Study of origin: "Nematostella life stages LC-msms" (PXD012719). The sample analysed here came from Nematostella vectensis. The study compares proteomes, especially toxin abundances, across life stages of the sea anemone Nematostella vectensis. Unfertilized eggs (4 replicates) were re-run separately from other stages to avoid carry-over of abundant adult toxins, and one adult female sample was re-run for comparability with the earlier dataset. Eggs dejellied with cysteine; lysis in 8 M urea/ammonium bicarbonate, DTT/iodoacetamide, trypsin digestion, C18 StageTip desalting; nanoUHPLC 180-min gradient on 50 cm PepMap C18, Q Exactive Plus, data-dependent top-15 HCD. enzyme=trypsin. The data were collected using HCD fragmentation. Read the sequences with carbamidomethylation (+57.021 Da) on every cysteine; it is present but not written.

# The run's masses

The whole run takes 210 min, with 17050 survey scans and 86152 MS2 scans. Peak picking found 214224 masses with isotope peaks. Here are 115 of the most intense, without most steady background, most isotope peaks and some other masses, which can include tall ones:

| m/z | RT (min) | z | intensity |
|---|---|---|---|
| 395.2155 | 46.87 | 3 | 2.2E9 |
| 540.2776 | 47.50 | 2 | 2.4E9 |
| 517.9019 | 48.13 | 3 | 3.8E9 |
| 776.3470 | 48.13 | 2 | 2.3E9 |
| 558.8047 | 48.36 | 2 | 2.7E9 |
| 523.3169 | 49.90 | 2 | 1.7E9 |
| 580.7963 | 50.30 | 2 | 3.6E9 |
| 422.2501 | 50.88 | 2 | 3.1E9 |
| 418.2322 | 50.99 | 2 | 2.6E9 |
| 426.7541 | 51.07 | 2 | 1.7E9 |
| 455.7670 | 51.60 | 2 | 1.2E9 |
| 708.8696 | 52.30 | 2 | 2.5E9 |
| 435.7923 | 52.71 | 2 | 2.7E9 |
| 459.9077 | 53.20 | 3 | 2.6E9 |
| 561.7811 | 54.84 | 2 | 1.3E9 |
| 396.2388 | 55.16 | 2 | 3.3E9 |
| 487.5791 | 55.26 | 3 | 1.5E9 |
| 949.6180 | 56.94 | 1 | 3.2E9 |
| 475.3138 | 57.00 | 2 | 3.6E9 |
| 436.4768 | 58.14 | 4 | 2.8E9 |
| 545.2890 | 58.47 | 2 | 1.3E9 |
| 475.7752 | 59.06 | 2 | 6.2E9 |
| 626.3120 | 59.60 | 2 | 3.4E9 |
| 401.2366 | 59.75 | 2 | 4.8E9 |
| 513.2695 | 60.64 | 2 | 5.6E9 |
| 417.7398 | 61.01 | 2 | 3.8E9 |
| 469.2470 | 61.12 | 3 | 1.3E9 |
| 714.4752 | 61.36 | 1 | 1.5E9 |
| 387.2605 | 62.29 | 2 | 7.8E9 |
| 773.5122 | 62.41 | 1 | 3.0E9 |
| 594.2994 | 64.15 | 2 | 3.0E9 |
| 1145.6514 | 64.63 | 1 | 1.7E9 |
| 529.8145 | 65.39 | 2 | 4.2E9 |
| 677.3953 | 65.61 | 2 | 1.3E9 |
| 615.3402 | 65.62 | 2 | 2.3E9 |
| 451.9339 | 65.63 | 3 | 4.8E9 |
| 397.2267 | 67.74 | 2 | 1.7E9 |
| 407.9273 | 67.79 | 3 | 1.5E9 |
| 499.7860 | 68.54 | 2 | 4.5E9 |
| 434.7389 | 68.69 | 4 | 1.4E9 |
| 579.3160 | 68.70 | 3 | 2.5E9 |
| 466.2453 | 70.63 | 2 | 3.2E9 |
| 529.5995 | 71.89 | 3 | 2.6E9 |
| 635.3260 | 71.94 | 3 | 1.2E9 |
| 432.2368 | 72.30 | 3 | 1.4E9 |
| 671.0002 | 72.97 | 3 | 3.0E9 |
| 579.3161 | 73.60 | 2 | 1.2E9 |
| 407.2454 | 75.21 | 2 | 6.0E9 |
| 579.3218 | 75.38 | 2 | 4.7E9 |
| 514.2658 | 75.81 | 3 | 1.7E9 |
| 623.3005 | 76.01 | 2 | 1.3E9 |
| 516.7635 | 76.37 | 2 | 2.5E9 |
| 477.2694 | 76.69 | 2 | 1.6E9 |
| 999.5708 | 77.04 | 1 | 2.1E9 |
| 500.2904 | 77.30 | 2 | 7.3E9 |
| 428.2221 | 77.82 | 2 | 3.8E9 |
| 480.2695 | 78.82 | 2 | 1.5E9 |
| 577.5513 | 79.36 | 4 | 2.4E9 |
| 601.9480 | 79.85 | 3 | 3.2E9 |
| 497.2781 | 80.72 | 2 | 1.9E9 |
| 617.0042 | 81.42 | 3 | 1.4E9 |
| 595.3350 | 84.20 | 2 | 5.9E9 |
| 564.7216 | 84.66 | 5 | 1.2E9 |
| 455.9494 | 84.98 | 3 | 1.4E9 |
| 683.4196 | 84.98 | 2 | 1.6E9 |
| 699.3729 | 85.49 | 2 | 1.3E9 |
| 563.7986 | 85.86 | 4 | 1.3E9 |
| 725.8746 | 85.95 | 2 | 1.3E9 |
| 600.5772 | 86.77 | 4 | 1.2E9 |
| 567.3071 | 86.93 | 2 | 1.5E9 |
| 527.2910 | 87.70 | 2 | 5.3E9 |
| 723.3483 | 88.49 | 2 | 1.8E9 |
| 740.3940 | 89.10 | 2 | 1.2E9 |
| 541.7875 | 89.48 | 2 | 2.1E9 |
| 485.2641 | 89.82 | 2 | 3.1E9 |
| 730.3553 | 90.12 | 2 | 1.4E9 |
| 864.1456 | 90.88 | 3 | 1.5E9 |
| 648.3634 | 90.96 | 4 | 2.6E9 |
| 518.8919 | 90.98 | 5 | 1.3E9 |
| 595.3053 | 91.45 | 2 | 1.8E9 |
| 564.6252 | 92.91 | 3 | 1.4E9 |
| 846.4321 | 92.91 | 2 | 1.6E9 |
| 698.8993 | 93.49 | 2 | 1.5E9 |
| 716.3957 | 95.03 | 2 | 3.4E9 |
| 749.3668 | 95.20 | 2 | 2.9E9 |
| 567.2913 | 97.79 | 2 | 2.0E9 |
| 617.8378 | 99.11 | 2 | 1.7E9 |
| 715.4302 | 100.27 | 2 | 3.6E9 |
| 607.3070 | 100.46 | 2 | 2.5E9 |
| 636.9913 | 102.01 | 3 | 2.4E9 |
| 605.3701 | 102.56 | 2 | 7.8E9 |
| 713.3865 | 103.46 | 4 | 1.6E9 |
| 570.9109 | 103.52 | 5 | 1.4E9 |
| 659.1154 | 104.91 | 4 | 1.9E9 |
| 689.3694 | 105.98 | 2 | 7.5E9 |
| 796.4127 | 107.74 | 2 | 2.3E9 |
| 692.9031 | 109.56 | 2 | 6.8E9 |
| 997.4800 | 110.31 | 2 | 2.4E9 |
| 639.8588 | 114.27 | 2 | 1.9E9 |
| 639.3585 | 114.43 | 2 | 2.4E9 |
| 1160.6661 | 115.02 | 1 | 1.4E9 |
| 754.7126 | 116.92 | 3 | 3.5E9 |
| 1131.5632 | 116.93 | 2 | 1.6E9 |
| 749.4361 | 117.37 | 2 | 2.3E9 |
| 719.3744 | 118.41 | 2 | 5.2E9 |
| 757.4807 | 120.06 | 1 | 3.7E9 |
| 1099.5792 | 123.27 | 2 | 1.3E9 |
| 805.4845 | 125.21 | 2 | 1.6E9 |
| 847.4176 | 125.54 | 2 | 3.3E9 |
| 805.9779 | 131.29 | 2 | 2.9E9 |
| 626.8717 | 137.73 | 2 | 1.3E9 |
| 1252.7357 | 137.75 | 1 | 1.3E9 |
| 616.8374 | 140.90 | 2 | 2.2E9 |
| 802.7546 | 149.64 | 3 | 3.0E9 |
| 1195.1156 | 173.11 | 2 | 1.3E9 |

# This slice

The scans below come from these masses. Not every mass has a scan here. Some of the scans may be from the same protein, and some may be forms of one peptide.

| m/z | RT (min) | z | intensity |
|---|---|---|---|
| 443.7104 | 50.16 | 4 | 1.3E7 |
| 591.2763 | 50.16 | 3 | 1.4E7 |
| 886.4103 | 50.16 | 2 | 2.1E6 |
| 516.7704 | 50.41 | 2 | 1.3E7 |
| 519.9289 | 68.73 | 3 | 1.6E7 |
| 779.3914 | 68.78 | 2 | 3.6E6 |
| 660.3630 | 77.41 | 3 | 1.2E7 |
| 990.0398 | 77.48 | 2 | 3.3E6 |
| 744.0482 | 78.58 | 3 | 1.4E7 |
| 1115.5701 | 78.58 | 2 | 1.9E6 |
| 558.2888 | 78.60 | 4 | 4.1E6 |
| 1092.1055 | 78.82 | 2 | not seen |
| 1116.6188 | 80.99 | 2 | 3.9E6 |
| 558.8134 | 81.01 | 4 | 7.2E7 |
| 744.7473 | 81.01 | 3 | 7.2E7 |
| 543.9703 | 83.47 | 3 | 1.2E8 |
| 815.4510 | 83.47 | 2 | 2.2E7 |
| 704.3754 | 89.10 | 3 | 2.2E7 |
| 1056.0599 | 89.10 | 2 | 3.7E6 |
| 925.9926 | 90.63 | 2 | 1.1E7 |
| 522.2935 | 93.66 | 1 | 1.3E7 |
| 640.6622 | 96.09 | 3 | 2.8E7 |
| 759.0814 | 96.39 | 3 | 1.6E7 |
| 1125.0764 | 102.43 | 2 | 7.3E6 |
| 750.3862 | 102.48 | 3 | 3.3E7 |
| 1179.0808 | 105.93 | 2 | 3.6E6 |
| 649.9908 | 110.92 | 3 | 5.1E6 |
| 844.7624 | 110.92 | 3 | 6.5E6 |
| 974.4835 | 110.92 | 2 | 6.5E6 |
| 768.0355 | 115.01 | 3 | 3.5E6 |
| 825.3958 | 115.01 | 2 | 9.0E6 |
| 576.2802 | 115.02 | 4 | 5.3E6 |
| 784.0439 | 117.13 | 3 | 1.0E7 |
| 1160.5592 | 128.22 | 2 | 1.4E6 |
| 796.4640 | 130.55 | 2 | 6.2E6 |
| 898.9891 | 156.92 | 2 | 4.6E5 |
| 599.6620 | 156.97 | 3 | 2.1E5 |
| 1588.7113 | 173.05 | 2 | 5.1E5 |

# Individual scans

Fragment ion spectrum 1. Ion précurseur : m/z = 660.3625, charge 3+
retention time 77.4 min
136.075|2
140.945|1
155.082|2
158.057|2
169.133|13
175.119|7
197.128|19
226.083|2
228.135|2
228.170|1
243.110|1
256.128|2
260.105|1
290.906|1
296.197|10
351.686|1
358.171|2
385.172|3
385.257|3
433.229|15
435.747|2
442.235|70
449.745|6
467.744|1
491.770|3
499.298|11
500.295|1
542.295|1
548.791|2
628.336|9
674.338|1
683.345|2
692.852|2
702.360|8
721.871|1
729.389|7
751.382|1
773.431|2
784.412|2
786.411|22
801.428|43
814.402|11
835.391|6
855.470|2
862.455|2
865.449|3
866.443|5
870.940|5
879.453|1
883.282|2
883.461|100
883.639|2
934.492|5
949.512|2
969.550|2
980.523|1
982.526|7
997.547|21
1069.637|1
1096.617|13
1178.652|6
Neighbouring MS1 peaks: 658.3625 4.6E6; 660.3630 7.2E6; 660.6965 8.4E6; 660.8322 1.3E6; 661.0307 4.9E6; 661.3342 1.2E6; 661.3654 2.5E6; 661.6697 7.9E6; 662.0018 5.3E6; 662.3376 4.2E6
Annotation: y1 +R 175.119; y3 +PI 385.257; y4 +N 499.298; y5 +E 628.336; y6 +T 729.389; y7 +G 786.411; y8 +P 883.461; y8(2+) 442.235; y9 +V 982.526; y9(2+) 491.770; y11 +PV 1178.652; b7 702.360; b7(2+) 351.686; b8 +V 801.428; b9(2+) +P 449.745; b10 +V 997.547; b11 +V 1096.617; y8-18 865.449; y8-17 866.443; y8-18(2+) 433.229; b10-17 980.523; a8 773.431; a10 969.550; internal PG 155.082; internal VP-28 169.133; internal VP 197.128; internal IN 228.135; internal PGT 256.128; internal VPV 296.197; internal NSGV 358.171; internal PGTE 385.172
Call: KMAINSGVPVVPGTENPIR [99%]

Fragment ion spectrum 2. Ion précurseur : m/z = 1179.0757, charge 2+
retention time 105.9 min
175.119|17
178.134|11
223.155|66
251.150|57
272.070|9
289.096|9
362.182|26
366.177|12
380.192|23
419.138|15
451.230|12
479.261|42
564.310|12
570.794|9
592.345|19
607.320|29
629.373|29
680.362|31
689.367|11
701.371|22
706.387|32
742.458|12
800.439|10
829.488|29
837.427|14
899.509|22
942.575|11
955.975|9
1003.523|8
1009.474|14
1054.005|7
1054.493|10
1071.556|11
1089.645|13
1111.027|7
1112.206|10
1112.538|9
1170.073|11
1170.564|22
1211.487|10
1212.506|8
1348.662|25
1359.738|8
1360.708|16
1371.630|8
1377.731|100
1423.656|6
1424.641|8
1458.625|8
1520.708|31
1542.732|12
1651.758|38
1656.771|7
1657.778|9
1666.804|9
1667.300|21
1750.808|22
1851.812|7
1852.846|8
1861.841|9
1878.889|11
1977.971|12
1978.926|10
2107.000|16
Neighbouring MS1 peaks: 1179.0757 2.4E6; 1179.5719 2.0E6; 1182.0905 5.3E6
Annotation: y1 +R 175.119; y3 +FE 451.230; y4 +L 564.310; y5 +H 701.371; y6 +V 800.439; y7 +V 899.509; y9 +GD 1071.556; y11 +NY 1348.662; y13 +GD 1520.708; y14 +M 1651.758; y15 +V 1750.808; y16 +Q 1878.889; y18 +EV 2107.000; y18(2+) 1054.005; b2 +HI 251.150; b3 +E 380.192; b4 +V 479.261; b5 +Q 607.320; b6 +V 706.387; b7 +M 837.427; b9 +GD 1009.474; b13 1458.625; b15 +VV 1656.771; y16-17 1861.841; b3-18 362.182; b6-17 689.367; a2 223.155; p-18(2+) 1170.073; p-17(2+) 1170.564; b15+i 1657.778
Call: HIEVQVMGDNYGDVVHLFER [99%]

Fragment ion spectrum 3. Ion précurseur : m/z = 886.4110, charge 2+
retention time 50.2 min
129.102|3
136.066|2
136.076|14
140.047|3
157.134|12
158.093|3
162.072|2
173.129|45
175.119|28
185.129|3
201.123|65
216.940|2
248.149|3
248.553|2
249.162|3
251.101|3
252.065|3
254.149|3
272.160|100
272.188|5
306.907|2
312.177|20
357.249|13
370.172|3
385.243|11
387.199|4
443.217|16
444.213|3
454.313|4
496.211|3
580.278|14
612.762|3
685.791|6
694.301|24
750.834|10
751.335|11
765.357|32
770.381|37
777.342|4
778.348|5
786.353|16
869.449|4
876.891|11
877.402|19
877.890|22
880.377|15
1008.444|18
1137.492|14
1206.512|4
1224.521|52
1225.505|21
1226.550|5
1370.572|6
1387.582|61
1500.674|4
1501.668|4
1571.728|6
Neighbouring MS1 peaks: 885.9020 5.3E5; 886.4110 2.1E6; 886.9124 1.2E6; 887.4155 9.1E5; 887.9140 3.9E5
Annotation: y1 +R 175.119; y2 +H 312.177; y3 +M 443.217; y4 +H 580.278; y6 +AN 765.357; y7 +D 880.377; y8 +Q 1008.444; y9 +E 1137.492; y10 +S 1224.521; y10(2+) 612.762; y11 +Y 1387.582; y11(2+) 694.301; y12 +I 1500.674; y12(2+) 750.834; y13 +A 1571.728; y13(2+) 786.353; b2 +TV 201.123; b3 +A 272.160; b4 +I 385.243; y1-17 158.093; y8-17(2+) 496.211; y10-18 1206.512; y11-17 1370.572; y11-17(2+) 685.791; y13-18(2+) 777.342; b3-18 254.149; a2 173.129; a4 357.249; p-18(2+) 877.402; p-17(2+) 877.890; internal AI-28 157.134; internal AI 185.129; internal YS 251.101; immonium Y 136.076; y12(2+)+i 751.335; y12+i 1501.668
Call: TVAIYSEQDANHMHR [99%]

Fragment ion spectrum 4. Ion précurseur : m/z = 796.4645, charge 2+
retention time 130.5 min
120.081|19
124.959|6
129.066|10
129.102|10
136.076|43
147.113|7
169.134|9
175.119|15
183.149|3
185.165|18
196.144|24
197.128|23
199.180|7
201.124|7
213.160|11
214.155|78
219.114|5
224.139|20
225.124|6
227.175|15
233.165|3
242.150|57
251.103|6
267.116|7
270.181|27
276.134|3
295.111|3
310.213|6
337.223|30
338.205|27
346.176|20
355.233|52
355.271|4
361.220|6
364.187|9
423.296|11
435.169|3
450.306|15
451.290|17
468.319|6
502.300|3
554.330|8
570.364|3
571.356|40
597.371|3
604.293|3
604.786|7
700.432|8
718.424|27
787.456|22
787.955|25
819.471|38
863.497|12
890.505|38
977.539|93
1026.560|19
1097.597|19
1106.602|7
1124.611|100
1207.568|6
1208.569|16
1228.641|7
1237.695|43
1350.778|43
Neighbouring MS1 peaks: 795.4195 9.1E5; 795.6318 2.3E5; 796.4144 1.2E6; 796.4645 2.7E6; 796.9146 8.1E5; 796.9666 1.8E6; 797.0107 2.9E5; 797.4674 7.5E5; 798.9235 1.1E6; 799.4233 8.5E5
Annotation: y1 +R 175.119; y3 +SV 361.220; y5 +PI 571.356; y6 +F 718.424; y7 +T 819.471; y8 +A 890.505; y9 +S 977.539; y10 +F 1124.611; y11 +L 1237.695; y12 +L 1350.778; b2 +QI 242.150; b3 +L 355.233; b4 +L 468.319; y5-17 554.330; y10-18 1106.602; b2-18 224.139; b2-17 225.124; b3-18 337.223; b3-17 338.205; b4-18 450.306; b4-17 451.290; b5-18 597.371; a2 214.155; p-18(2+) 787.456; p-17(2+) 787.955; internal IL-28 199.180; internal IS 201.124; internal IL 227.175; internal TFP 346.176; immonium F 120.081
Call: QILLFSATFPISVR [99%]

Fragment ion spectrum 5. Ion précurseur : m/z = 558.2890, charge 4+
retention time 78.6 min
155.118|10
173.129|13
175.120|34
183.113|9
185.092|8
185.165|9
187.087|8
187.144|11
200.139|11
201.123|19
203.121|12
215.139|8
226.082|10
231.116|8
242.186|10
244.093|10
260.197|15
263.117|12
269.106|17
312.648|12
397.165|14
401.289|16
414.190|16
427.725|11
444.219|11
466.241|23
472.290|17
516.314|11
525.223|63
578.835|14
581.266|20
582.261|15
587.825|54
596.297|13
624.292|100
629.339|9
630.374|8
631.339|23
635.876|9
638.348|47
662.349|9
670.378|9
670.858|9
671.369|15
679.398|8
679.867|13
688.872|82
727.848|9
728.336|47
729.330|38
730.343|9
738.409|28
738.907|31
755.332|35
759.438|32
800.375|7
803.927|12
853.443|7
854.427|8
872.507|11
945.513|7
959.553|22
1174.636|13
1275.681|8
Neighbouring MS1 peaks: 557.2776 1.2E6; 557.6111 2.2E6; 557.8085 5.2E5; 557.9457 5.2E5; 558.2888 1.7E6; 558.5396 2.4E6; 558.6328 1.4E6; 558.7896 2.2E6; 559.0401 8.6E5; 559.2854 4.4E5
Annotation: y1 +R 175.120; y3 +IL 401.289; y4 +D 516.314; y5 +D 631.339; y6 +K 759.438; y8 +SL 959.553; y11 +GGT 1174.636; y11(2+) 587.825; y12 +T 1275.681; y12(2+) 638.348; y13(2+) +T 688.872; y14(2+) +V 738.409; y15(2+) +M 803.927; b2 +HM 269.106; b4 +GA 397.165; b5 +Q 525.223; b5(2+) 263.117; b6 +V 624.292; b6(2+) 312.648; b7 +M 755.332; y12-18(2+) 629.339; y13-18(2+) 679.867; b15-17(2+) 727.848; a6 596.297; internal VT-28 173.129; internal VT-18 183.113; internal VT 201.123; internal VM-28 203.121; internal VM 231.116; internal LK 242.186; y14(2+)+i 738.907
Call: HMGAQVMVTTGGTSLKDDILR [99%]

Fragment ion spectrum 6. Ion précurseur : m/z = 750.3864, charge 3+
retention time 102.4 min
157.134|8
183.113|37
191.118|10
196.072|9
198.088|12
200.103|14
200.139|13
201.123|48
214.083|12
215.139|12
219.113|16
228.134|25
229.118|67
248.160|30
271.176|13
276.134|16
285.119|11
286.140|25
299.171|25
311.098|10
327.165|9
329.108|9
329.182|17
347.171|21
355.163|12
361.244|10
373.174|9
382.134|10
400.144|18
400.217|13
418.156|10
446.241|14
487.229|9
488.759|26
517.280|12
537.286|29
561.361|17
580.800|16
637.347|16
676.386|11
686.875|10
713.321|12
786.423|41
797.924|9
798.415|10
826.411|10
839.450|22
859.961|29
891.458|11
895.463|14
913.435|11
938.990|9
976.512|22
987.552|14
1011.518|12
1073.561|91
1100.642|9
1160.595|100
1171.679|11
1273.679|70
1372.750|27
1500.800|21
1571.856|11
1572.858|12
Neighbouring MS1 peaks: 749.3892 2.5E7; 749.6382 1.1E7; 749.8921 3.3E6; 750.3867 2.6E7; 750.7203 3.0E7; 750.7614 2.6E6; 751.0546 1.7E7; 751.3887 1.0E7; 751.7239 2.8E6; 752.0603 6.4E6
Annotation: y2 +TK 248.160; y3 +L 361.244; y5 +SL 561.361; y6 +D 676.386; y7 +Y 839.450; y8 +H 976.512; y8(2+) 488.759; y9 +P 1073.561; y9(2+) 537.286; y10 +S 1160.595; y10(2+) 580.800; y11 +I 1273.679; y11(2+) 637.347; y12 +V 1372.750; y12(2+) 686.875; y14 +GA 1500.800; y15 +A 1571.856; y15(2+) 786.423; y16(2+) +F 859.961; y18(2+) +SA 938.990; b2 +LD 229.118; b3 +G 286.140; b4 +S 373.174; b4-18 355.163; a2 201.123; internal AF-28 191.118; internal AGA 200.103; internal LT 215.139; internal AF 219.113; internal GAV 228.134; internal FAG 276.134; internal AGAV 299.171; internal AFAG 347.171; internal PHYDSL 713.321; y15+i 1572.858
Call: LDGSSAFAGAVISPHYDSLLTK [99%]

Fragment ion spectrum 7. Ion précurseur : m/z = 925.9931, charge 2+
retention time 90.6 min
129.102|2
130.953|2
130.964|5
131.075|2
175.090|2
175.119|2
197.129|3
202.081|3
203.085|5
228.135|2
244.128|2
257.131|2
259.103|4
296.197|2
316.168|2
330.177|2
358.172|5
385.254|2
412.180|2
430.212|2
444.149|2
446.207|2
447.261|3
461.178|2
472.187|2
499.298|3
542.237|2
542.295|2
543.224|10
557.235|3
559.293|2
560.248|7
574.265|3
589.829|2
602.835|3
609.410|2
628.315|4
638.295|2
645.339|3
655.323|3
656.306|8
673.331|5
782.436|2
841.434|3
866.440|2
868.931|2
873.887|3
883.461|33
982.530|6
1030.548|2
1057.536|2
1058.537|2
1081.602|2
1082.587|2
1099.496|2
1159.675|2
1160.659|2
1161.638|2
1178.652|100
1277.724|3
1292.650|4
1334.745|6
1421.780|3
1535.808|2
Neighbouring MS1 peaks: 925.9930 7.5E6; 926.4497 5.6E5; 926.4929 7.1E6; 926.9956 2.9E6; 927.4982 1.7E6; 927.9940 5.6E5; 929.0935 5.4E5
Against scan 1, this peptide measures about 128.09 Da lighter. The peaks in common include that scan's y1, y3, y4, y8, y9 and y11. Moved by the same mass: scan 1's b7 to 574.265 (b6 here), b8 to 673.331 (b7 here).
Annotation: y1 +R 175.119; y3 +PI 385.254; y4 +N 499.298; y8 883.461; y9 +V 982.530; y10 +V 1081.602; y11 +P 1178.652; y11(2+) 589.829; y12 +V 1277.724; y13 +G 1334.745; y14 +S 1421.780; y15 +N 1535.808; b2 +MA 203.085; b3 +I 316.168; b4 +N 430.212; b6 +SG 574.265; b7 +V 673.331; y8-17 866.440; y11-17 1161.638; b6-17 557.235; b7-18 655.323; b7-17 656.306; a2 175.090; a7 645.339; internal VP 197.129; internal NS 202.081; internal IN 228.135; internal SGV 244.128; internal NSG 259.103; internal VPV 296.197; internal NSGV 358.172
Call: MAINSGVPVVPGTENPIR [99%]

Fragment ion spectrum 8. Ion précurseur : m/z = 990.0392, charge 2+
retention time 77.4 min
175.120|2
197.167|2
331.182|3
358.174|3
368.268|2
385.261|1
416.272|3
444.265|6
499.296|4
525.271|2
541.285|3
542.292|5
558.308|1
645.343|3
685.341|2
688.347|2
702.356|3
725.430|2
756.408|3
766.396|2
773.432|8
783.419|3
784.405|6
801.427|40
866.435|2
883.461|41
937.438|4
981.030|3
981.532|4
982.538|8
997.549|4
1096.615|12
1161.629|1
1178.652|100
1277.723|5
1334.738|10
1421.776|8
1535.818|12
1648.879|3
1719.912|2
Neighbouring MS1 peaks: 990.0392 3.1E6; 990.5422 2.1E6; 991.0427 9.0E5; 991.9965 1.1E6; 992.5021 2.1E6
The same neutral mass as scan 1, at another charge and at about the same time. The peaks in common include that scan's b10, b11, y1, y3, y4, y8, y9 and y11.
Annotation: y1 +R 175.120; y3 +PI 385.261; y4 +N 499.296; y8 883.461; y9 +V 982.538; y11 +PV 1178.652; y12 +V 1277.723; y13 +G 1334.738; y14 +S 1421.776; y15 +N 1535.818; y16 +I 1648.879; y17 +A 1719.912; b3 +KMA 331.182; b4 +I 444.265; b5 +N 558.308; b6 +S 645.343; b7 +G 702.356; b8 +V 801.427; b10 +PV 997.549; b11 +V 1096.615; y8-17 866.435; y11-17 1161.629; b5-17 541.285; b7-17 685.341; b8-18 783.419; b8-17 784.405; a4 416.272; a8 773.432; p-18(2+) 981.030; p-17(2+) 981.532; internal NSGV 358.174
Call: KMAINSGVPVVPGTENPIR [99%]

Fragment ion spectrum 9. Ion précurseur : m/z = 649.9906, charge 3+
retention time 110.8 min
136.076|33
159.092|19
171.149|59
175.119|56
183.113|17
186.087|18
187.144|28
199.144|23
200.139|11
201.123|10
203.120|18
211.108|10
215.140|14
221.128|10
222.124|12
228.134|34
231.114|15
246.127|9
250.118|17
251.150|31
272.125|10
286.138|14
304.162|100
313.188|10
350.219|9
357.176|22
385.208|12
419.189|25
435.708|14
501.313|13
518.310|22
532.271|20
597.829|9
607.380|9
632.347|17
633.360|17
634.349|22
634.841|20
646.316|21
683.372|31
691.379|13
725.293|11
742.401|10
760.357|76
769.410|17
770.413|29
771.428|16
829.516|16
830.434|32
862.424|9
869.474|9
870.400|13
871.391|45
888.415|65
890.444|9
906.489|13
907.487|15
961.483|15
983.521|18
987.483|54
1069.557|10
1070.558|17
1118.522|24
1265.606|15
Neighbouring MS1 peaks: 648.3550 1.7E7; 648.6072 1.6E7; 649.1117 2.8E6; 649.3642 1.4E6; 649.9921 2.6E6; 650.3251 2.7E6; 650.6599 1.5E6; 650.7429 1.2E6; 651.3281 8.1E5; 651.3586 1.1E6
Annotation: y1 +R 175.119; y2 +E 304.162; y3 +D 419.189; y4 +L 532.271; y5 +N 646.316; y6 +N 760.357; y7 +Q 888.415; y8 +V 987.483; y9 +M 1118.522; y10 +F 1265.606; b2 +VV 199.144; b7 683.372; b8 +F 830.434; b9 +M 961.483; y7-18 870.400; y7-17 871.391; y7-18(2+) 435.708; a2 171.149; internal VQ-28 200.139; internal MV-28 203.120; internal VQ 228.134; internal MV 231.114; internal VGD 272.125; internal GDL 286.138; internal LAQ 313.188; internal GDLA 357.176; internal VGDL 385.208
Call: VVGDLAQFMVQNNLDER [99%]

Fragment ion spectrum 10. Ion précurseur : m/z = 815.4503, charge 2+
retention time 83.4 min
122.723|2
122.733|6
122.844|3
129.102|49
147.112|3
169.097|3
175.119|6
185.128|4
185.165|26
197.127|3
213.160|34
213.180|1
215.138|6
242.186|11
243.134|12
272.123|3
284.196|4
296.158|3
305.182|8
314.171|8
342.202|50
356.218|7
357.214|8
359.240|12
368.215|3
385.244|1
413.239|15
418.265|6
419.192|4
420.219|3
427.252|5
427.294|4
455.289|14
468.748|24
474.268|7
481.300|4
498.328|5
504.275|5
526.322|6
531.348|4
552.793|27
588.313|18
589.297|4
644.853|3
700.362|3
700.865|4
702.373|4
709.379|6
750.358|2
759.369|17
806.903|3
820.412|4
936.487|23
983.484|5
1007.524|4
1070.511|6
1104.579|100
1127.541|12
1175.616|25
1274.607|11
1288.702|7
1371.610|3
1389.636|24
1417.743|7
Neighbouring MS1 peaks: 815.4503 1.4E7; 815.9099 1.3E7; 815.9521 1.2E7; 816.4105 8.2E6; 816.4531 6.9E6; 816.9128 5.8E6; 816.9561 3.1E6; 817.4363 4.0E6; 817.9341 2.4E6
Annotation: y1 +R 175.119; y3 +AI 359.240; y4 +D 474.268; y5 +D 589.297; y6 +L 702.373; y7(2+) +H 420.219; y8 +P 936.487; y8(2+) 468.748; y9 +A 1007.524; y10 +P 1104.579; y10(2+) 552.793; y11 +A 1175.616; y11(2+) 588.313; y12 +I 1288.702; y12(2+) 644.853; y13 +E 1417.743; y13(2+) 709.379; b2 +VI 213.160; b3 +E 342.202; b4 +I 455.289; b5 +A 526.322; y13-18(2+) 700.362; y13-17(2+) 700.865; a2 185.165; a4 427.294; a5 498.328; internal AP 169.097; internal IA 185.128; internal IE-28 215.138; internal IE 243.134; internal EIA-18 296.158; internal EIA 314.171; internal IEI 356.218; internal IEIA 427.252
Call: VIEIAPAPHLDDAIR [99%]

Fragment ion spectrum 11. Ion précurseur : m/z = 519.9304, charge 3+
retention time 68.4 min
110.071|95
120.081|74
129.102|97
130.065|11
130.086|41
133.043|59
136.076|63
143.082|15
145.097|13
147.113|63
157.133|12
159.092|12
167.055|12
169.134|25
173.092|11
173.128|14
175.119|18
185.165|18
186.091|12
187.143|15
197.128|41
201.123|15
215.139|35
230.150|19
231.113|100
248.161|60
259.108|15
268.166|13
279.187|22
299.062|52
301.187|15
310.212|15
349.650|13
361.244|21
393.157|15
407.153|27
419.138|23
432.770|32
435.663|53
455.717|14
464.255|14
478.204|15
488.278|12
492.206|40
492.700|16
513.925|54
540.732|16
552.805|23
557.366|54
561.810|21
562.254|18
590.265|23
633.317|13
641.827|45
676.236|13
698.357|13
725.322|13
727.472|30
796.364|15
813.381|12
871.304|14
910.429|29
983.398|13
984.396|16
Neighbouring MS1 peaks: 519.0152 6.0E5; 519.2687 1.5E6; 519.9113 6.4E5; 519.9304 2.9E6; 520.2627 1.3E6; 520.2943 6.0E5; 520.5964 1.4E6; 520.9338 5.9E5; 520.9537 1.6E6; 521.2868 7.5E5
Annotation: y1 +K 147.113; y2 +T 248.161; y3 +I 361.244; y5 +PV 557.366; y5(2+) 279.187; y7 +GL 727.472; y8(2+) +H 432.770; y10(2+) +EE 561.810; y11(2+) +C 641.827; y1-18 129.102; y1-17 130.086; y2-18 230.150; y10-18(2+) 552.805; y11-17(2+) 633.317; b2-17 259.108; b3-17 419.138; b5-18 676.236; b6-18(2+) 407.153; b7-17 871.304; b7-18(2+) 435.663; b8-18 983.398; b8-17 984.396; b8-18(2+) 492.206; b8-17(2+) 492.700; b9-18(2+) 540.732; b10-18(2+) 590.265; p-18(3+) 513.925; internal PV-28 169.134; internal IT-28 187.143; internal PV 197.128; internal IT 215.139; internal GLP 268.166; internal LPV 310.212; immonium H 110.071; immonium F 120.081; immonium C(cam) 133.043
Call: QFCEEHGLPVITK [99%]

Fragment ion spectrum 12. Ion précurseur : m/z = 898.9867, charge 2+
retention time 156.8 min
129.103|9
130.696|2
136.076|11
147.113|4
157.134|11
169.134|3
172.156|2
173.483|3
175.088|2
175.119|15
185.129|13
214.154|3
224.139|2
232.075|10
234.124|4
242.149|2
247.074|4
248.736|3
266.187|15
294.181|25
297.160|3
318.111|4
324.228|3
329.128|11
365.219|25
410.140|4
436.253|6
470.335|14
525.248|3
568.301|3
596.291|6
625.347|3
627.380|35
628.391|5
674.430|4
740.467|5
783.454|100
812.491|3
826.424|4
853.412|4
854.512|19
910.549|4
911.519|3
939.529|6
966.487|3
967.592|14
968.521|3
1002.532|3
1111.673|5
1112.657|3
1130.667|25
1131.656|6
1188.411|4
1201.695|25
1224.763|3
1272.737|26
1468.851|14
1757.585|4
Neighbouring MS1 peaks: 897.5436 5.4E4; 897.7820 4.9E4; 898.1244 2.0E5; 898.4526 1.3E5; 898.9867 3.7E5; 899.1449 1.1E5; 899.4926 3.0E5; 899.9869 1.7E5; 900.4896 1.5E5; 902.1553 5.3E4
Annotation: y1 +R 175.119; y5 627.380; y6 +I 740.467; y7 +N 854.512; y8 +L 967.592; y9 +Y 1130.667; y10 +A 1201.695; y11 +A 1272.737; y13 +PV 1468.851; y14(2+) +P 783.454; b2 +[Carbamyl]-GM 232.075; b3 +P 329.128; b5 +PV 525.248; b6 +A 596.291; y9-18 1112.657; internal VAA 242.149; internal PPV 294.181; internal PPVA 365.219; internal PPVAA 436.253; immonium Y 136.076
Call: [Carbamyl]-GMPPVAAYLNIPEIIR [85%]; or something else [15%]

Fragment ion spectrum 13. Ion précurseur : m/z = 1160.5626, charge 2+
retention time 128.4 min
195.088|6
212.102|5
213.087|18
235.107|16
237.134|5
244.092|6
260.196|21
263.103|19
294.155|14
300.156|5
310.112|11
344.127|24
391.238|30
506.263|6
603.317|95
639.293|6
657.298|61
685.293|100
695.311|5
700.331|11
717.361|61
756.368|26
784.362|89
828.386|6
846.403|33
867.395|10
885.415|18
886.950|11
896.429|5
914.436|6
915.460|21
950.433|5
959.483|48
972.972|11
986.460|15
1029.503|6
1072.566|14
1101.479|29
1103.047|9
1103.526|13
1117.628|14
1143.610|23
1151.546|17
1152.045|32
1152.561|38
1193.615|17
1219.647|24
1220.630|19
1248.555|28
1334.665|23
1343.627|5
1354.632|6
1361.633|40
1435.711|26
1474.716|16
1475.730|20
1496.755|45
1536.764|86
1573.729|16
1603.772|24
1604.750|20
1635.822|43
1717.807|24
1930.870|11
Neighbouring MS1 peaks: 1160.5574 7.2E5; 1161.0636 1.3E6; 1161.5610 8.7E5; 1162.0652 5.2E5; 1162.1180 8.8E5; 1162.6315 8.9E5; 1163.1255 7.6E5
Annotation: y2 +LK 260.196; y3 +M 391.238; y4 +D 506.263; y5 +P 603.317; y6 +N 717.361; y7 +E 846.403; y8 +L 959.483; y9 +I 1072.566; y10 +F 1219.647; y11 +D 1334.665; y12 +T 1435.711; y13 +T 1536.764; y14 +V 1635.822; y15(2+) +H 886.950; y16(2+) +G 915.460; y17(2+) +D 972.972; y18(2+) +L 1029.503; y19(2+) +F 1103.047; b2 +DF 263.103; b6 685.293; b7 +V 784.362; b8 +T 885.415; b9 +T 986.460; b10 +D 1101.479; b11 +F 1248.555; b12 +I 1361.633; b13 +L 1474.716; b14 +E 1603.772; b15 +N 1717.807; y6-17 700.331; y7-18 828.386; b8-18 867.395; b12-18 1343.627; a2 235.107; a6 657.298; a7 756.368; p-18(2+) 1151.546; p-17(2+) 1152.045; internal GH 195.088; internal NP 212.102; internal PD 213.087; internal HV 237.134; internal EN 244.092; internal GHV 294.155; internal DGH 310.112; internal PDM 344.127; b13+i 1475.730
Call: DFLDGHVTTDFILENPDMLK [99%]

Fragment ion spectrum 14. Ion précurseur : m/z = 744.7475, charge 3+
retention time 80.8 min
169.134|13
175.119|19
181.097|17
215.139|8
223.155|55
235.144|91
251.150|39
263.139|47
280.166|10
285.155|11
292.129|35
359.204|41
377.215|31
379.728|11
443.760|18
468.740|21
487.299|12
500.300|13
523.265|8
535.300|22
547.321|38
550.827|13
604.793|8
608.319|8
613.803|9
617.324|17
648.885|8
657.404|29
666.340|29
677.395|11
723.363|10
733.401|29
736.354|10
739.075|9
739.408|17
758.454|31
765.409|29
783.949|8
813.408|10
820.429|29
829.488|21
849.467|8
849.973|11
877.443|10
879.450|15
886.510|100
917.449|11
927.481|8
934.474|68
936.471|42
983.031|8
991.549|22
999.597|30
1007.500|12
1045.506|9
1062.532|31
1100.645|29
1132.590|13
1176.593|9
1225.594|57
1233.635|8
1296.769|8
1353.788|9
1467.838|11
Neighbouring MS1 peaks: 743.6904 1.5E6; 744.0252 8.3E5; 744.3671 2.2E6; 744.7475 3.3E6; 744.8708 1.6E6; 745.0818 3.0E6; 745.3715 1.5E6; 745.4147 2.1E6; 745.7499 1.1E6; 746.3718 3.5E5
Annotation: y1 +R 175.119; y3 +PS 359.204; y4 +K 487.299; y6 +GL 657.404; y7 +T 758.454; y7(2+) 379.728; y8 +A 829.488; y9 +G 886.510; y9(2+) 443.760; y10 +L 999.597; y10(2+) 500.300; y11 +T 1100.645; y11(2+) 550.827; y13 +PV 1296.769; y13(2+) 648.885; y14 +G 1353.788; y14(2+) 677.395; y15 +N 1467.838; y16(2+) +V 783.949; y17(2+) +M 849.467; y20(2+) +GNI 991.549; b2 +HI 251.150; b5 +GNI 535.300; b6 +M 666.340; b7 +V 765.409; b8 +N 879.450; b9 +G 936.471; b9(2+) 468.740; b11 +PV 1132.590; b12 +T 1233.635; b12(2+) 617.324; y4-18(2+) 235.144; y20-17(2+) 983.031; b12-18(2+) 608.319; a2 223.155; p-17(3+) 739.075; internal TL 215.139; internal IGN 285.155; p-17(3+)+i 739.408; y17(2+)+i 849.973
Call: HIGNIMVNGPVTLGATGLKPSR [99%]

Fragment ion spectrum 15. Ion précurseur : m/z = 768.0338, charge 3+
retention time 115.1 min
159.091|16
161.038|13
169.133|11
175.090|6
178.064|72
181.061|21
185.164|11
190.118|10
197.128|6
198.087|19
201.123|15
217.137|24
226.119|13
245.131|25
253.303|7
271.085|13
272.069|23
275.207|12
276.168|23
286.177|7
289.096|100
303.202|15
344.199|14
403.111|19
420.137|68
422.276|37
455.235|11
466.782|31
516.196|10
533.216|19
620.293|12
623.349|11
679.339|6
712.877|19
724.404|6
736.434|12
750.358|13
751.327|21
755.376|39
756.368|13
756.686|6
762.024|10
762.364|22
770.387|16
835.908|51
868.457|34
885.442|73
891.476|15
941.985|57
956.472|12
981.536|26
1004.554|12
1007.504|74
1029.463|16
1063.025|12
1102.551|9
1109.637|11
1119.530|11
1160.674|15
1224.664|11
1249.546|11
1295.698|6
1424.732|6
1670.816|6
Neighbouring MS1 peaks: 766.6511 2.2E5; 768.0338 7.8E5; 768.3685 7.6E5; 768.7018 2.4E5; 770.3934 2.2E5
Annotation: y2 +KK 275.207; y3 +F 422.276; y6 +SMD 755.376; y7 +L 868.457; y8 +L 981.536; y9 +K 1109.637; y10 +D 1224.664; y11 +A 1295.698; y12 +E 1424.732; y12(2+) 712.877; y13(2+) +D 770.387; y14 +M 1670.816; y14(2+) 835.908; y15(2+) +V 885.442; y16(2+) +L 941.985; y17(2+) +M 1007.504; b2 +CQ 289.096; b3 +M 420.137; b4 +L 533.216; y18-17(2+) 1063.025; b2-18 271.085; b2-17 272.069; b3-17 403.111; b4-17 516.196; p-18(3+) 762.024; p-17(3+) 762.364; internal LS 201.123; internal ML-28 217.137; internal ML 245.131; internal FK 276.168; internal MLV 344.199
Call: CQMLVMDEADKLLSMDFKK [99%]

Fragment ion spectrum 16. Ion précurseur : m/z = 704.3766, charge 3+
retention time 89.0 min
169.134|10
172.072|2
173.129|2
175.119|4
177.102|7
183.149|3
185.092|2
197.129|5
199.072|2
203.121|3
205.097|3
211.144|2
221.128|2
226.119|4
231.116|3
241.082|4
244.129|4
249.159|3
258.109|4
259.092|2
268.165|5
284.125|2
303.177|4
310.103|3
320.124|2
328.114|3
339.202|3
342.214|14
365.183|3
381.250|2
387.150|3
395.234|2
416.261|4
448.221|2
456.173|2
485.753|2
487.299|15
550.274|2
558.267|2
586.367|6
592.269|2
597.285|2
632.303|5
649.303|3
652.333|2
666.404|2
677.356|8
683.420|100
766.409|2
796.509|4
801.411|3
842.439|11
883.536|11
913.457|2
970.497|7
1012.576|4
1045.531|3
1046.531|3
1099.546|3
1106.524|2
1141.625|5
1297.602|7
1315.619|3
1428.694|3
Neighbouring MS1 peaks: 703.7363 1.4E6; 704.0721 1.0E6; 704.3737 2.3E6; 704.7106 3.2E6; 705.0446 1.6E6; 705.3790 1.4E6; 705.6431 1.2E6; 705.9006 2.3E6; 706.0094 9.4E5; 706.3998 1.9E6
Annotation: y1 +R 175.119; y3 +AG 303.177; y4 +L 416.261; y5 +A 487.299; y6 +V 586.367; y7 +P 683.420; y7(2+) 342.214; y8 +I 796.509; y9 +S 883.536; y10 +E 1012.576; y11 +E 1141.625; b2 +GF 205.097; b3 +D 320.124; b4 +K 448.221; b6 +PS 632.303; b7(2+) +P 365.183; b8 +I 842.439; b9 +Q 970.497; b9(2+) 485.753; b10 +E 1099.546; b10(2+) 550.274; b12 +ES 1315.619; b13 +I 1428.694; b12-18 1297.602; b12-18(2+) 649.303; a2 177.102; internal PV-28 169.134; internal PI-28 183.149; internal PS 185.092; internal PV 197.129; internal PI 211.144; internal EE-18 241.082; internal DK 244.129; internal QE 258.109; internal EE 259.092; internal PVA 268.165; internal PIQ 339.202; internal IPVA 381.250; internal QEE 387.150; internal PIQEE 597.285; internal PSPIQE 652.333
Call: GFDKPSPIQEESIPVALAGR [99%]

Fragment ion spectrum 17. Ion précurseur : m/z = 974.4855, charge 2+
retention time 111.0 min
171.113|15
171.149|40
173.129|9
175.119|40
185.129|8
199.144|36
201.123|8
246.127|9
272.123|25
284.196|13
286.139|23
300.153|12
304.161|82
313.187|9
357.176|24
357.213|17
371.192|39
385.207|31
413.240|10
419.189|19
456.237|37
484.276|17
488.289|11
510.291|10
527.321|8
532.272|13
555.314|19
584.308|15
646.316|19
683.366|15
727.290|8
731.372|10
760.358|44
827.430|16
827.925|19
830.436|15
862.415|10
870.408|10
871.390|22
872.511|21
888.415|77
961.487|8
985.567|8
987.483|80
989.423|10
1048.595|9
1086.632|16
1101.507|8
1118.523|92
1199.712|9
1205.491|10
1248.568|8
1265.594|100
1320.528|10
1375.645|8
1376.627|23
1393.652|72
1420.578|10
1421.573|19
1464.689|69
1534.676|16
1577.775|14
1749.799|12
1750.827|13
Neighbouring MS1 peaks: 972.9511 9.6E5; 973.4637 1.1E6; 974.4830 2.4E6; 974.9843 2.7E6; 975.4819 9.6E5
The same neutral mass as scan 9, at another charge and at about the same time. The peaks in common include that scan's y3, y4, y5, y6, y7, y8, y9 and y10.
Annotation: y1 +R 175.119; y2 +E 304.161; y3 +D 419.189; y4 +L 532.272; y5 +N 646.316; y6 +N 760.358; y7 +Q 888.415; y8 +V 987.483; y9 +M 1118.523; y10 +F 1265.594; y11 +Q 1393.652; y12 +A 1464.689; y13 +L 1577.775; b2 +VV 199.144; b4 +GD 371.192; b5 +L 484.276; b6 +A 555.314; b7 +Q 683.366; b8 +F 830.436; b9 +M 961.487; y7-18 870.408; y7-17 871.390; y9-17 1101.507; y10-17 1248.568; y11-18 1375.645; y11-17 1376.627; a2 171.149; a6 527.321; internal LA 185.129; internal VGD 272.123; internal GDL 286.139; internal DLA 300.153; internal LAQ 313.187; internal GDLA 357.176; internal VGDL 385.207
Call: VVGDLAQFMVQNNLDER [99%]

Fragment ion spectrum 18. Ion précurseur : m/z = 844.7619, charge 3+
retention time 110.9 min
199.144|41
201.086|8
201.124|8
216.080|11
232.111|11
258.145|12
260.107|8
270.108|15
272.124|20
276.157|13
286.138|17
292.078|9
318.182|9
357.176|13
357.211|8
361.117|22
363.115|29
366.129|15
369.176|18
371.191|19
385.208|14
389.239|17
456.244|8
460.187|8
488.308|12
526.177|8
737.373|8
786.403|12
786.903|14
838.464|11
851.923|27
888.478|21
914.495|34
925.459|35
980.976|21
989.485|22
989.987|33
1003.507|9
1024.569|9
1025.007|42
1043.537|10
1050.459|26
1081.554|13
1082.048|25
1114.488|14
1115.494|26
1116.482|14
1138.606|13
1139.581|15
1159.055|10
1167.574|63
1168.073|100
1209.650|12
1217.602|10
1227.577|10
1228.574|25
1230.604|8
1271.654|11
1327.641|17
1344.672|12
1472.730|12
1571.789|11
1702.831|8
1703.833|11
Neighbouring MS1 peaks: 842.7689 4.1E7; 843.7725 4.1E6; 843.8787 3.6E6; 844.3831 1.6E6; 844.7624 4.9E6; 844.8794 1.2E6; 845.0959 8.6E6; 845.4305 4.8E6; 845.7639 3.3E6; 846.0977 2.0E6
Against scan 17, this peptide measures about 584.31 Da heavier. The peaks in common include that scan's b2 and b4. Shifted by that mass: scan 17's y2 to 888.478 (y7 here), y3 to 1003.507 (y8 here), y6 to 1344.672 (y11 here), y7 to 1472.730 (y12 here), y8 to 1571.789 (y13 here).
Annotation: y2 +EK 276.157; y3 +L 389.239; y4 +V 488.308; y7 +ERD 888.478; y8 +D 1003.507; y11 +NNL 1344.672; y12 +Q 1472.730; y13 +V 1571.789; y13(2+) 786.403; y14 +M 1702.831; y14(2+) 851.923; y15(2+) +F 925.459; y16(2+) +Q 989.485; y17(2+) +A 1025.007; y18(2+) +L 1081.554; y20(2+) +GD 1167.574; b2 +VV 199.144; b4 +GD 371.191; y2-18 258.145; y11-17 1327.641; y16-17(2+) 980.976; y20-17(2+) 1159.055; internal VGD 272.124; internal GDL 286.138; internal GDLA 357.176; internal VGDL 385.208; y13(2+)+i 786.903; y16(2+)+i 989.987; y18(2+)+i 1082.048; y20(2+)+i 1168.073; y14+i 1703.833
Call: VVGDLAQFMVQNNLDERDVLEK [99%]

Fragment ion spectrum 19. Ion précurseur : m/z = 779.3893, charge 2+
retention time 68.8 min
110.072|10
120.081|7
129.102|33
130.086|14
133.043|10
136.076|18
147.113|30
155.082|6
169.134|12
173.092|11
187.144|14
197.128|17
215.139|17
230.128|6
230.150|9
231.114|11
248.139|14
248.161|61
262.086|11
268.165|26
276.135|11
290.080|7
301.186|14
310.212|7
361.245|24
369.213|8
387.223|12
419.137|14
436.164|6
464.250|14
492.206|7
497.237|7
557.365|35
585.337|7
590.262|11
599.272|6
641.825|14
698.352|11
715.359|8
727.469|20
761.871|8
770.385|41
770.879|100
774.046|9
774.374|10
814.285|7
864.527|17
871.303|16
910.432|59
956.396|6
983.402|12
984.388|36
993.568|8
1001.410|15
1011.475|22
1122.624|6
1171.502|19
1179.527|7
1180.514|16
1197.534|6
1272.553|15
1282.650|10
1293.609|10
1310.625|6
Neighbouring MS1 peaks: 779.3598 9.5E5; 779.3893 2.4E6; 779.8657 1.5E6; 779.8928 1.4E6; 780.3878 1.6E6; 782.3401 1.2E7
The same neutral mass as scan 11, in a different charge state and at about the same time. Shared peaks include scan 11's y1, y2, y3, y5, y7 and y11(2+).
Annotation: y1 +K 147.113; y2 +T 248.161; y3 +I 361.245; y5 +PV 557.365; y7 +GL 727.469; y8 +H 864.527; y9 +E 993.568; y10 +E 1122.624; y11 +C 1282.650; y11(2+) 641.825; y12(2+) +F 715.359; b2 +QF 276.135; b3 +C 436.164; b8 1001.410; b10 +PV 1197.534; b10(2+) 599.272; b11 +I 1310.625; y1-18 129.102; y1-17 130.086; y2-18 230.150; b3-17 419.137; b6-17 814.285; b7-17 871.303; b8-18 983.402; b8-17 984.388; b8-18(2+) 492.206; b10-18 1179.527; b10-17 1180.514; b10-18(2+) 590.262; a2 248.139; p-18(2+) 770.385; p-17(2+) 770.879; internal PV-28 169.134; internal IT-28 187.144; internal PV 197.128; internal IT 215.139; internal CE-28 262.086; internal GLP 268.165; internal CE 290.080; internal LPV 310.212; immonium H 110.072; immonium F 120.081; immonium C(cam) 133.043
Call: QFCEEHGLPVITK [99%]

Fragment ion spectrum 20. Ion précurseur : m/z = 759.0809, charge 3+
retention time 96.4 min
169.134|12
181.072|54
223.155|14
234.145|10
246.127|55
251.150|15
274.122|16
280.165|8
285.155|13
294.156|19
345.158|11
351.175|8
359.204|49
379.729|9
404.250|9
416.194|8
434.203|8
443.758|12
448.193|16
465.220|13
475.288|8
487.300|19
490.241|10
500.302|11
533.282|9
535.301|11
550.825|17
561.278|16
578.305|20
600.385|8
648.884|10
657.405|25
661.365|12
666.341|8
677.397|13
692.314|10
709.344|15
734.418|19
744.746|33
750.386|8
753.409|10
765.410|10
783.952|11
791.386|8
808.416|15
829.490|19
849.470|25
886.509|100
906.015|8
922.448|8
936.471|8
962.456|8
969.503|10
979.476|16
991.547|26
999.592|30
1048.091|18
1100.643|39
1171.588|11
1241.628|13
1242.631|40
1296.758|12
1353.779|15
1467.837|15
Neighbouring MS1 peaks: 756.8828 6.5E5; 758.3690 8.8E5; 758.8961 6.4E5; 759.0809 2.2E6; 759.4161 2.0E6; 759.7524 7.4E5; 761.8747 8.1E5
Against scan 14, this peptide measures about 43.00 Da heavier. Shared peaks include scan 14's y13, y13(2+), y14, y14(2+), y15, y16(2+), y17(2+) and y20(2+). Moved by the same mass: scan 14's b2 to 294.156, b5 to 578.305, b6 to 709.344, b7 to 808.416, b8 to 922.448.
Annotation: y3 +PSR 359.204; y4 +K 487.300; y5 +L 600.385; y6 +G 657.405; y7(2+) +T 379.729; y8 +A 829.490; y9 +G 886.509; y9(2+) 443.758; y10 +L 999.592; y10(2+) 500.302; y11 +T 1100.643; y11(2+) 550.825; y13 +PV 1296.758; y13(2+) 648.884; y14 +G 1353.779; y14(2+) 677.397; y15 +N 1467.837; y15(2+) 734.418; y16(2+) +V 783.952; y17(2+) +M 849.470; y18(2+) +I 906.015; y20(2+) +GN 991.547; y20(3+) 661.365; y21(2+) +I 1048.091; b1 +[Carbamyl]-H 181.072; b2 +I 294.156; b3 +G 351.175; b4 +N 465.220; b5 +I 578.305; b6 +M 709.344; b7 +V 808.416; b8 +N 922.448; b9 +G 979.476; b9(2+) 490.241; b4-17 448.193; b5-17 561.278; b6-17 692.314; b7-17 791.386; b9-17 962.456; b15-18(2+) 750.386; p-17(3+) 753.409; internal IGN 285.155; internal MVN 345.158; internal GNIM 416.194
Call: [Carbamyl]-HIGNIMVNGPVTLGATGLKPSR [90%]

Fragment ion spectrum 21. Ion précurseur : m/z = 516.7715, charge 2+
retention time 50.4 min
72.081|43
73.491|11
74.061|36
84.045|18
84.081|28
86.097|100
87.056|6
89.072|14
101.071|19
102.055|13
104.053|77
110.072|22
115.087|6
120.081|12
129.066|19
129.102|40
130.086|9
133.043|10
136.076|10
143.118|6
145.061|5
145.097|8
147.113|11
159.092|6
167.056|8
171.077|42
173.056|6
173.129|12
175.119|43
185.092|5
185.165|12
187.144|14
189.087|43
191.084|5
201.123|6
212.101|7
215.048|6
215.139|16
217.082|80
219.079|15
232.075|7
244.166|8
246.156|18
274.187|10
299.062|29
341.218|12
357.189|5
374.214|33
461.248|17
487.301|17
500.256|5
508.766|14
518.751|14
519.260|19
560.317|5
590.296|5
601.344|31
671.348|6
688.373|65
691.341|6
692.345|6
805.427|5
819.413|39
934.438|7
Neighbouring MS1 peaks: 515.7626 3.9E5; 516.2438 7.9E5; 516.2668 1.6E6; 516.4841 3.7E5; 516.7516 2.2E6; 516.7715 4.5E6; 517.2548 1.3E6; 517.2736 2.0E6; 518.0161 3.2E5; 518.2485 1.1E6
Annotation: y1 +R 175.119; y2 +V 274.187; b2-18 212.101; a1 101.071; immonium V 72.081; immonium T 74.061; immonium E-18 84.045; immonium L/I 86.097; immonium E 102.055
Call: QTLTEDAVR [45%]; or something else [55%]

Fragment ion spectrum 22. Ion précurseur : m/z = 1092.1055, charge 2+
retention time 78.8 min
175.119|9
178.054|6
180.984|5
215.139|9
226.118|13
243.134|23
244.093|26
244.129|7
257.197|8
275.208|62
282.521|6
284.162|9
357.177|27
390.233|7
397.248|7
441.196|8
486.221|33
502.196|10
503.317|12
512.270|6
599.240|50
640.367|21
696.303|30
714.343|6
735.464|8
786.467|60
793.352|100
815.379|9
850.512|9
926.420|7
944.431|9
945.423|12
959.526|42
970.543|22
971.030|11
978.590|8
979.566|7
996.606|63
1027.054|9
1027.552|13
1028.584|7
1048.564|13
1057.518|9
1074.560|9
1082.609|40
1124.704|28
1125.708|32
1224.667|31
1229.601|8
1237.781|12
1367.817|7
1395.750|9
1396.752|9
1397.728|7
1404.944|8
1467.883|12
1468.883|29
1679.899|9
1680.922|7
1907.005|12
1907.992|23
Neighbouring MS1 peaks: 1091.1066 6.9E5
Annotation: y2 +KK 275.208; y3 +D 390.233; y4 +I 503.317; y7 +PSV 786.467; y9 +PI 996.606; y10 +K 1124.704; y11 +I 1237.781; y13 +TE 1467.883; b2 +IE 243.134; b3 +N 357.177; b4 +E 486.221; b6 +LD 714.343; b7 +T 815.379; b8 +E 944.431; b9 +I 1057.518; b12 +KPI 1395.750; b17 1907.005; y2-18 257.197; y9-18 978.590; y9-17 979.566; b8-18 926.420; a2 215.139; p-17(2+) 1082.609; internal EN 244.093; internal DK 244.129; internal PSV 284.162; internal IPSV 397.248; internal PSVID 512.270; internal PSVIDK 640.367; y10+i 1125.708; b12+i 1396.752; y13+i 1468.883; b17+i 1907.992
Call: IENELDTEIKPIPSVIDKK via the M+2 peak [99%]

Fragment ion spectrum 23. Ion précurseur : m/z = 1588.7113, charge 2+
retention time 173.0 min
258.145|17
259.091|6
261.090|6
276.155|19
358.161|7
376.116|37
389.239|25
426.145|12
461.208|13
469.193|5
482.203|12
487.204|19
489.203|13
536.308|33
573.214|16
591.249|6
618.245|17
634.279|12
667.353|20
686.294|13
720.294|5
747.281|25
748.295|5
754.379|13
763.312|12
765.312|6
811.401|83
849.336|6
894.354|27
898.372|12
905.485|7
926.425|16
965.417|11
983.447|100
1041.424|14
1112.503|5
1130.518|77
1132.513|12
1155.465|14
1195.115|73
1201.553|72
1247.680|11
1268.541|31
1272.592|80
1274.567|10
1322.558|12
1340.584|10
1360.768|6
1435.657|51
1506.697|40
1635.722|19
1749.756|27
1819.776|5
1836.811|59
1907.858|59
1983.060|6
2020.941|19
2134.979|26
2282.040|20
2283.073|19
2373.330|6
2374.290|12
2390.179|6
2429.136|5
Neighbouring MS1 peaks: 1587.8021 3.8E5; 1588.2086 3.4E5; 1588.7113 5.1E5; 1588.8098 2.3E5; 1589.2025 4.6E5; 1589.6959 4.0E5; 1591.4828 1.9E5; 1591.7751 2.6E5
Annotation: y2 +EK 276.155; y3 +I 389.239; y4 +F 536.308; y5 +M 667.353; y6 +S 754.379; y7 +G 811.401; y8 +D 926.425; y9 +G 983.447; y10 +F 1130.518; y11 +A 1201.553; y12 +A 1272.592; y13 +Y 1435.657; y14 +A 1506.697; y15 +E 1635.722; y17 +SN 1836.811; y18 +A 1907.858; y19 +L 2020.941; y20 +N 2134.979; y21 +F 2282.040; y22 +F 2429.136; b2 +ME 261.090; b3 +D 376.116; b4 +L 489.203; b5 +E 618.245; b6 +E 747.281; b7 +F 894.354; b8 +F 1041.424; b9 +N 1155.465; b10 +L 1268.541; y2-18 258.145; y10-18 1112.503; y17-17 1819.776; y21-18(2+) 1132.513; b11-17 1322.558; a4 461.208; internal EE 259.091; internal EDL 358.161; internal EDLE 487.204
Call: MEDLEEFFNLASNEAYAAFGDGSMFIEK via the M+1 peak [90%]

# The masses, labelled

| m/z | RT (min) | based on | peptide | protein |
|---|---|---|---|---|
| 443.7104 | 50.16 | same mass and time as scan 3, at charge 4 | TVAIYSEQDANHMHR | Pyruvate carboxylase (A7RIZ1) |
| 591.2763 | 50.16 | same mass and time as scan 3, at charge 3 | TVAIYSEQDANHMHR | Pyruvate carboxylase (A7RIZ1) |
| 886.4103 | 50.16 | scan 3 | TVAIYSEQDANHMHR | Pyruvate carboxylase (A7RIZ1) |
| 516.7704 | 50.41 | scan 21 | QTLTEDAVR (only a guess) | Pyruvate carboxylase (A7RIZ1), if the peptide is right |
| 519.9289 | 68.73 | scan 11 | QFCEEHGLPVITK | Pyruvate carboxylase (A7RIZ1) |
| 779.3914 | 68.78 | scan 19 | QFCEEHGLPVITK | Pyruvate carboxylase (A7RIZ1) |
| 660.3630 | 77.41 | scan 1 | KMAINSGVPVVPGTENPIR | Pyruvate carboxylase (A7RIZ1) |
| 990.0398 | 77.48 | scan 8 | KMAINSGVPVVPGTENPIR | Pyruvate carboxylase (A7RIZ1) |
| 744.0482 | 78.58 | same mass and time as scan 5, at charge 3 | HMGAQVMVTTGGTSLKDDILR | RNA helicase (A7S8H2) |
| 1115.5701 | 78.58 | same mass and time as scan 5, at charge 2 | HMGAQVMVTTGGTSLKDDILR | RNA helicase (A7S8H2) |
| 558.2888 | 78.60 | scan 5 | HMGAQVMVTTGGTSLKDDILR | RNA helicase (A7S8H2) |
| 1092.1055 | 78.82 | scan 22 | IENELDTEIKPIPSVIDKK via the M+2 peak | RNA helicase (A7S8H2) |
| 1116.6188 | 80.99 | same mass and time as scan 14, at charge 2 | HIGNIMVNGPVTLGATGLKPSR | Pyruvate carboxylase (A7RIZ1) |
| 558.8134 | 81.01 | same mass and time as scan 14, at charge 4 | HIGNIMVNGPVTLGATGLKPSR | Pyruvate carboxylase (A7RIZ1) |
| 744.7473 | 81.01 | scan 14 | HIGNIMVNGPVTLGATGLKPSR | Pyruvate carboxylase (A7RIZ1) |
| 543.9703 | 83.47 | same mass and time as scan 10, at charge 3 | VIEIAPAPHLDDAIR | Pyruvate carboxylase (A7RIZ1) |
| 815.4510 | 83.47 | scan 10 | VIEIAPAPHLDDAIR | Pyruvate carboxylase (A7RIZ1) |
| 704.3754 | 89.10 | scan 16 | GFDKPSPIQEESIPVALAGR | RNA helicase (A7S8H2) |
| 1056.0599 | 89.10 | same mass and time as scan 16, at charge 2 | GFDKPSPIQEESIPVALAGR | RNA helicase (A7S8H2) |
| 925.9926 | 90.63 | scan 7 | MAINSGVPVVPGTENPIR | Pyruvate carboxylase (A7RIZ1) |
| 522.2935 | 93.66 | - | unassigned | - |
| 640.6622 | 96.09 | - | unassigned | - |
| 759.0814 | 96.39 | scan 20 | [Carbamyl]-HIGNIMVNGPVTLGATGLKPSR | Pyruvate carboxylase (A7RIZ1) |
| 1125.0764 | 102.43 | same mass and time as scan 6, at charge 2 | LDGSSAFAGAVISPHYDSLLTK | Pyruvate carboxylase (A7RIZ1) |
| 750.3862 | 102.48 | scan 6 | LDGSSAFAGAVISPHYDSLLTK | Pyruvate carboxylase (A7RIZ1) |
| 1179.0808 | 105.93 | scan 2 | HIEVQVMGDNYGDVVHLFER | Pyruvate carboxylase (A7RIZ1) |
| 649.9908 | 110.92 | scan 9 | VVGDLAQFMVQNNLDER | a variant or close relative of Pyruvate carboxylase (A7RIZ1) |
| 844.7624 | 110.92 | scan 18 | VVGDLAQFMVQNNLDERDVLEK | a variant or close relative of Pyruvate carboxylase (A7RIZ1) |
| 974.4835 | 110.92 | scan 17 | VVGDLAQFMVQNNLDER | a variant or close relative of Pyruvate carboxylase (A7RIZ1) |
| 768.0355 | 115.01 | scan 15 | CQMLVMDEADKLLSMDFKK | RNA helicase (A7S8H2) |
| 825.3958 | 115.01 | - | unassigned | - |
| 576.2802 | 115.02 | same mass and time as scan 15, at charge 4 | CQMLVMDEADKLLSMDFKK | RNA helicase (A7S8H2) |
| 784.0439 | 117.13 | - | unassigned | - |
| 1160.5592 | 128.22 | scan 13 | DFLDGHVTTDFILENPDMLK | Pyruvate carboxylase (A7RIZ1) |
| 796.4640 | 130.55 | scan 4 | QILLFSATFPISVR | RNA helicase (A7S8H2) |
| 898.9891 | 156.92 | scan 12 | [Carbamyl]-GMPPVAAYLNIPEIIR | Pyruvate carboxylase (A7RIZ1) |
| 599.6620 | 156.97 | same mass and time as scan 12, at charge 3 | [Carbamyl]-GMPPVAAYLNIPEIIR | Pyruvate carboxylase (A7RIZ1) |
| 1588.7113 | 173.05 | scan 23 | MEDLEEFFNLASNEAYAAFGDGSMFIEK via the M+1 peak | Pyruvate carboxylase (A7RIZ1) |

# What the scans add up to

- Scans 1, 2, 3, 6, 7, 8, 9, 10, 11, 12, 13, 14, 17, 18, 19, 20 and 23: 13 peptides of Pyruvate carboxylase (NEMVEDRAFT_v1g178585, A7RIZ1) or of its close relatives. Scan 21 may belong here too.
- Scans 4, 5, 15, 16 and 22: 5 peptides of RNA helicase (NEMVEDRAFT_v1g167719, A7S8H2). These scans cover residues 66-85, 141-161, 190-208, 222-235 and 399-417 of its 432 residues.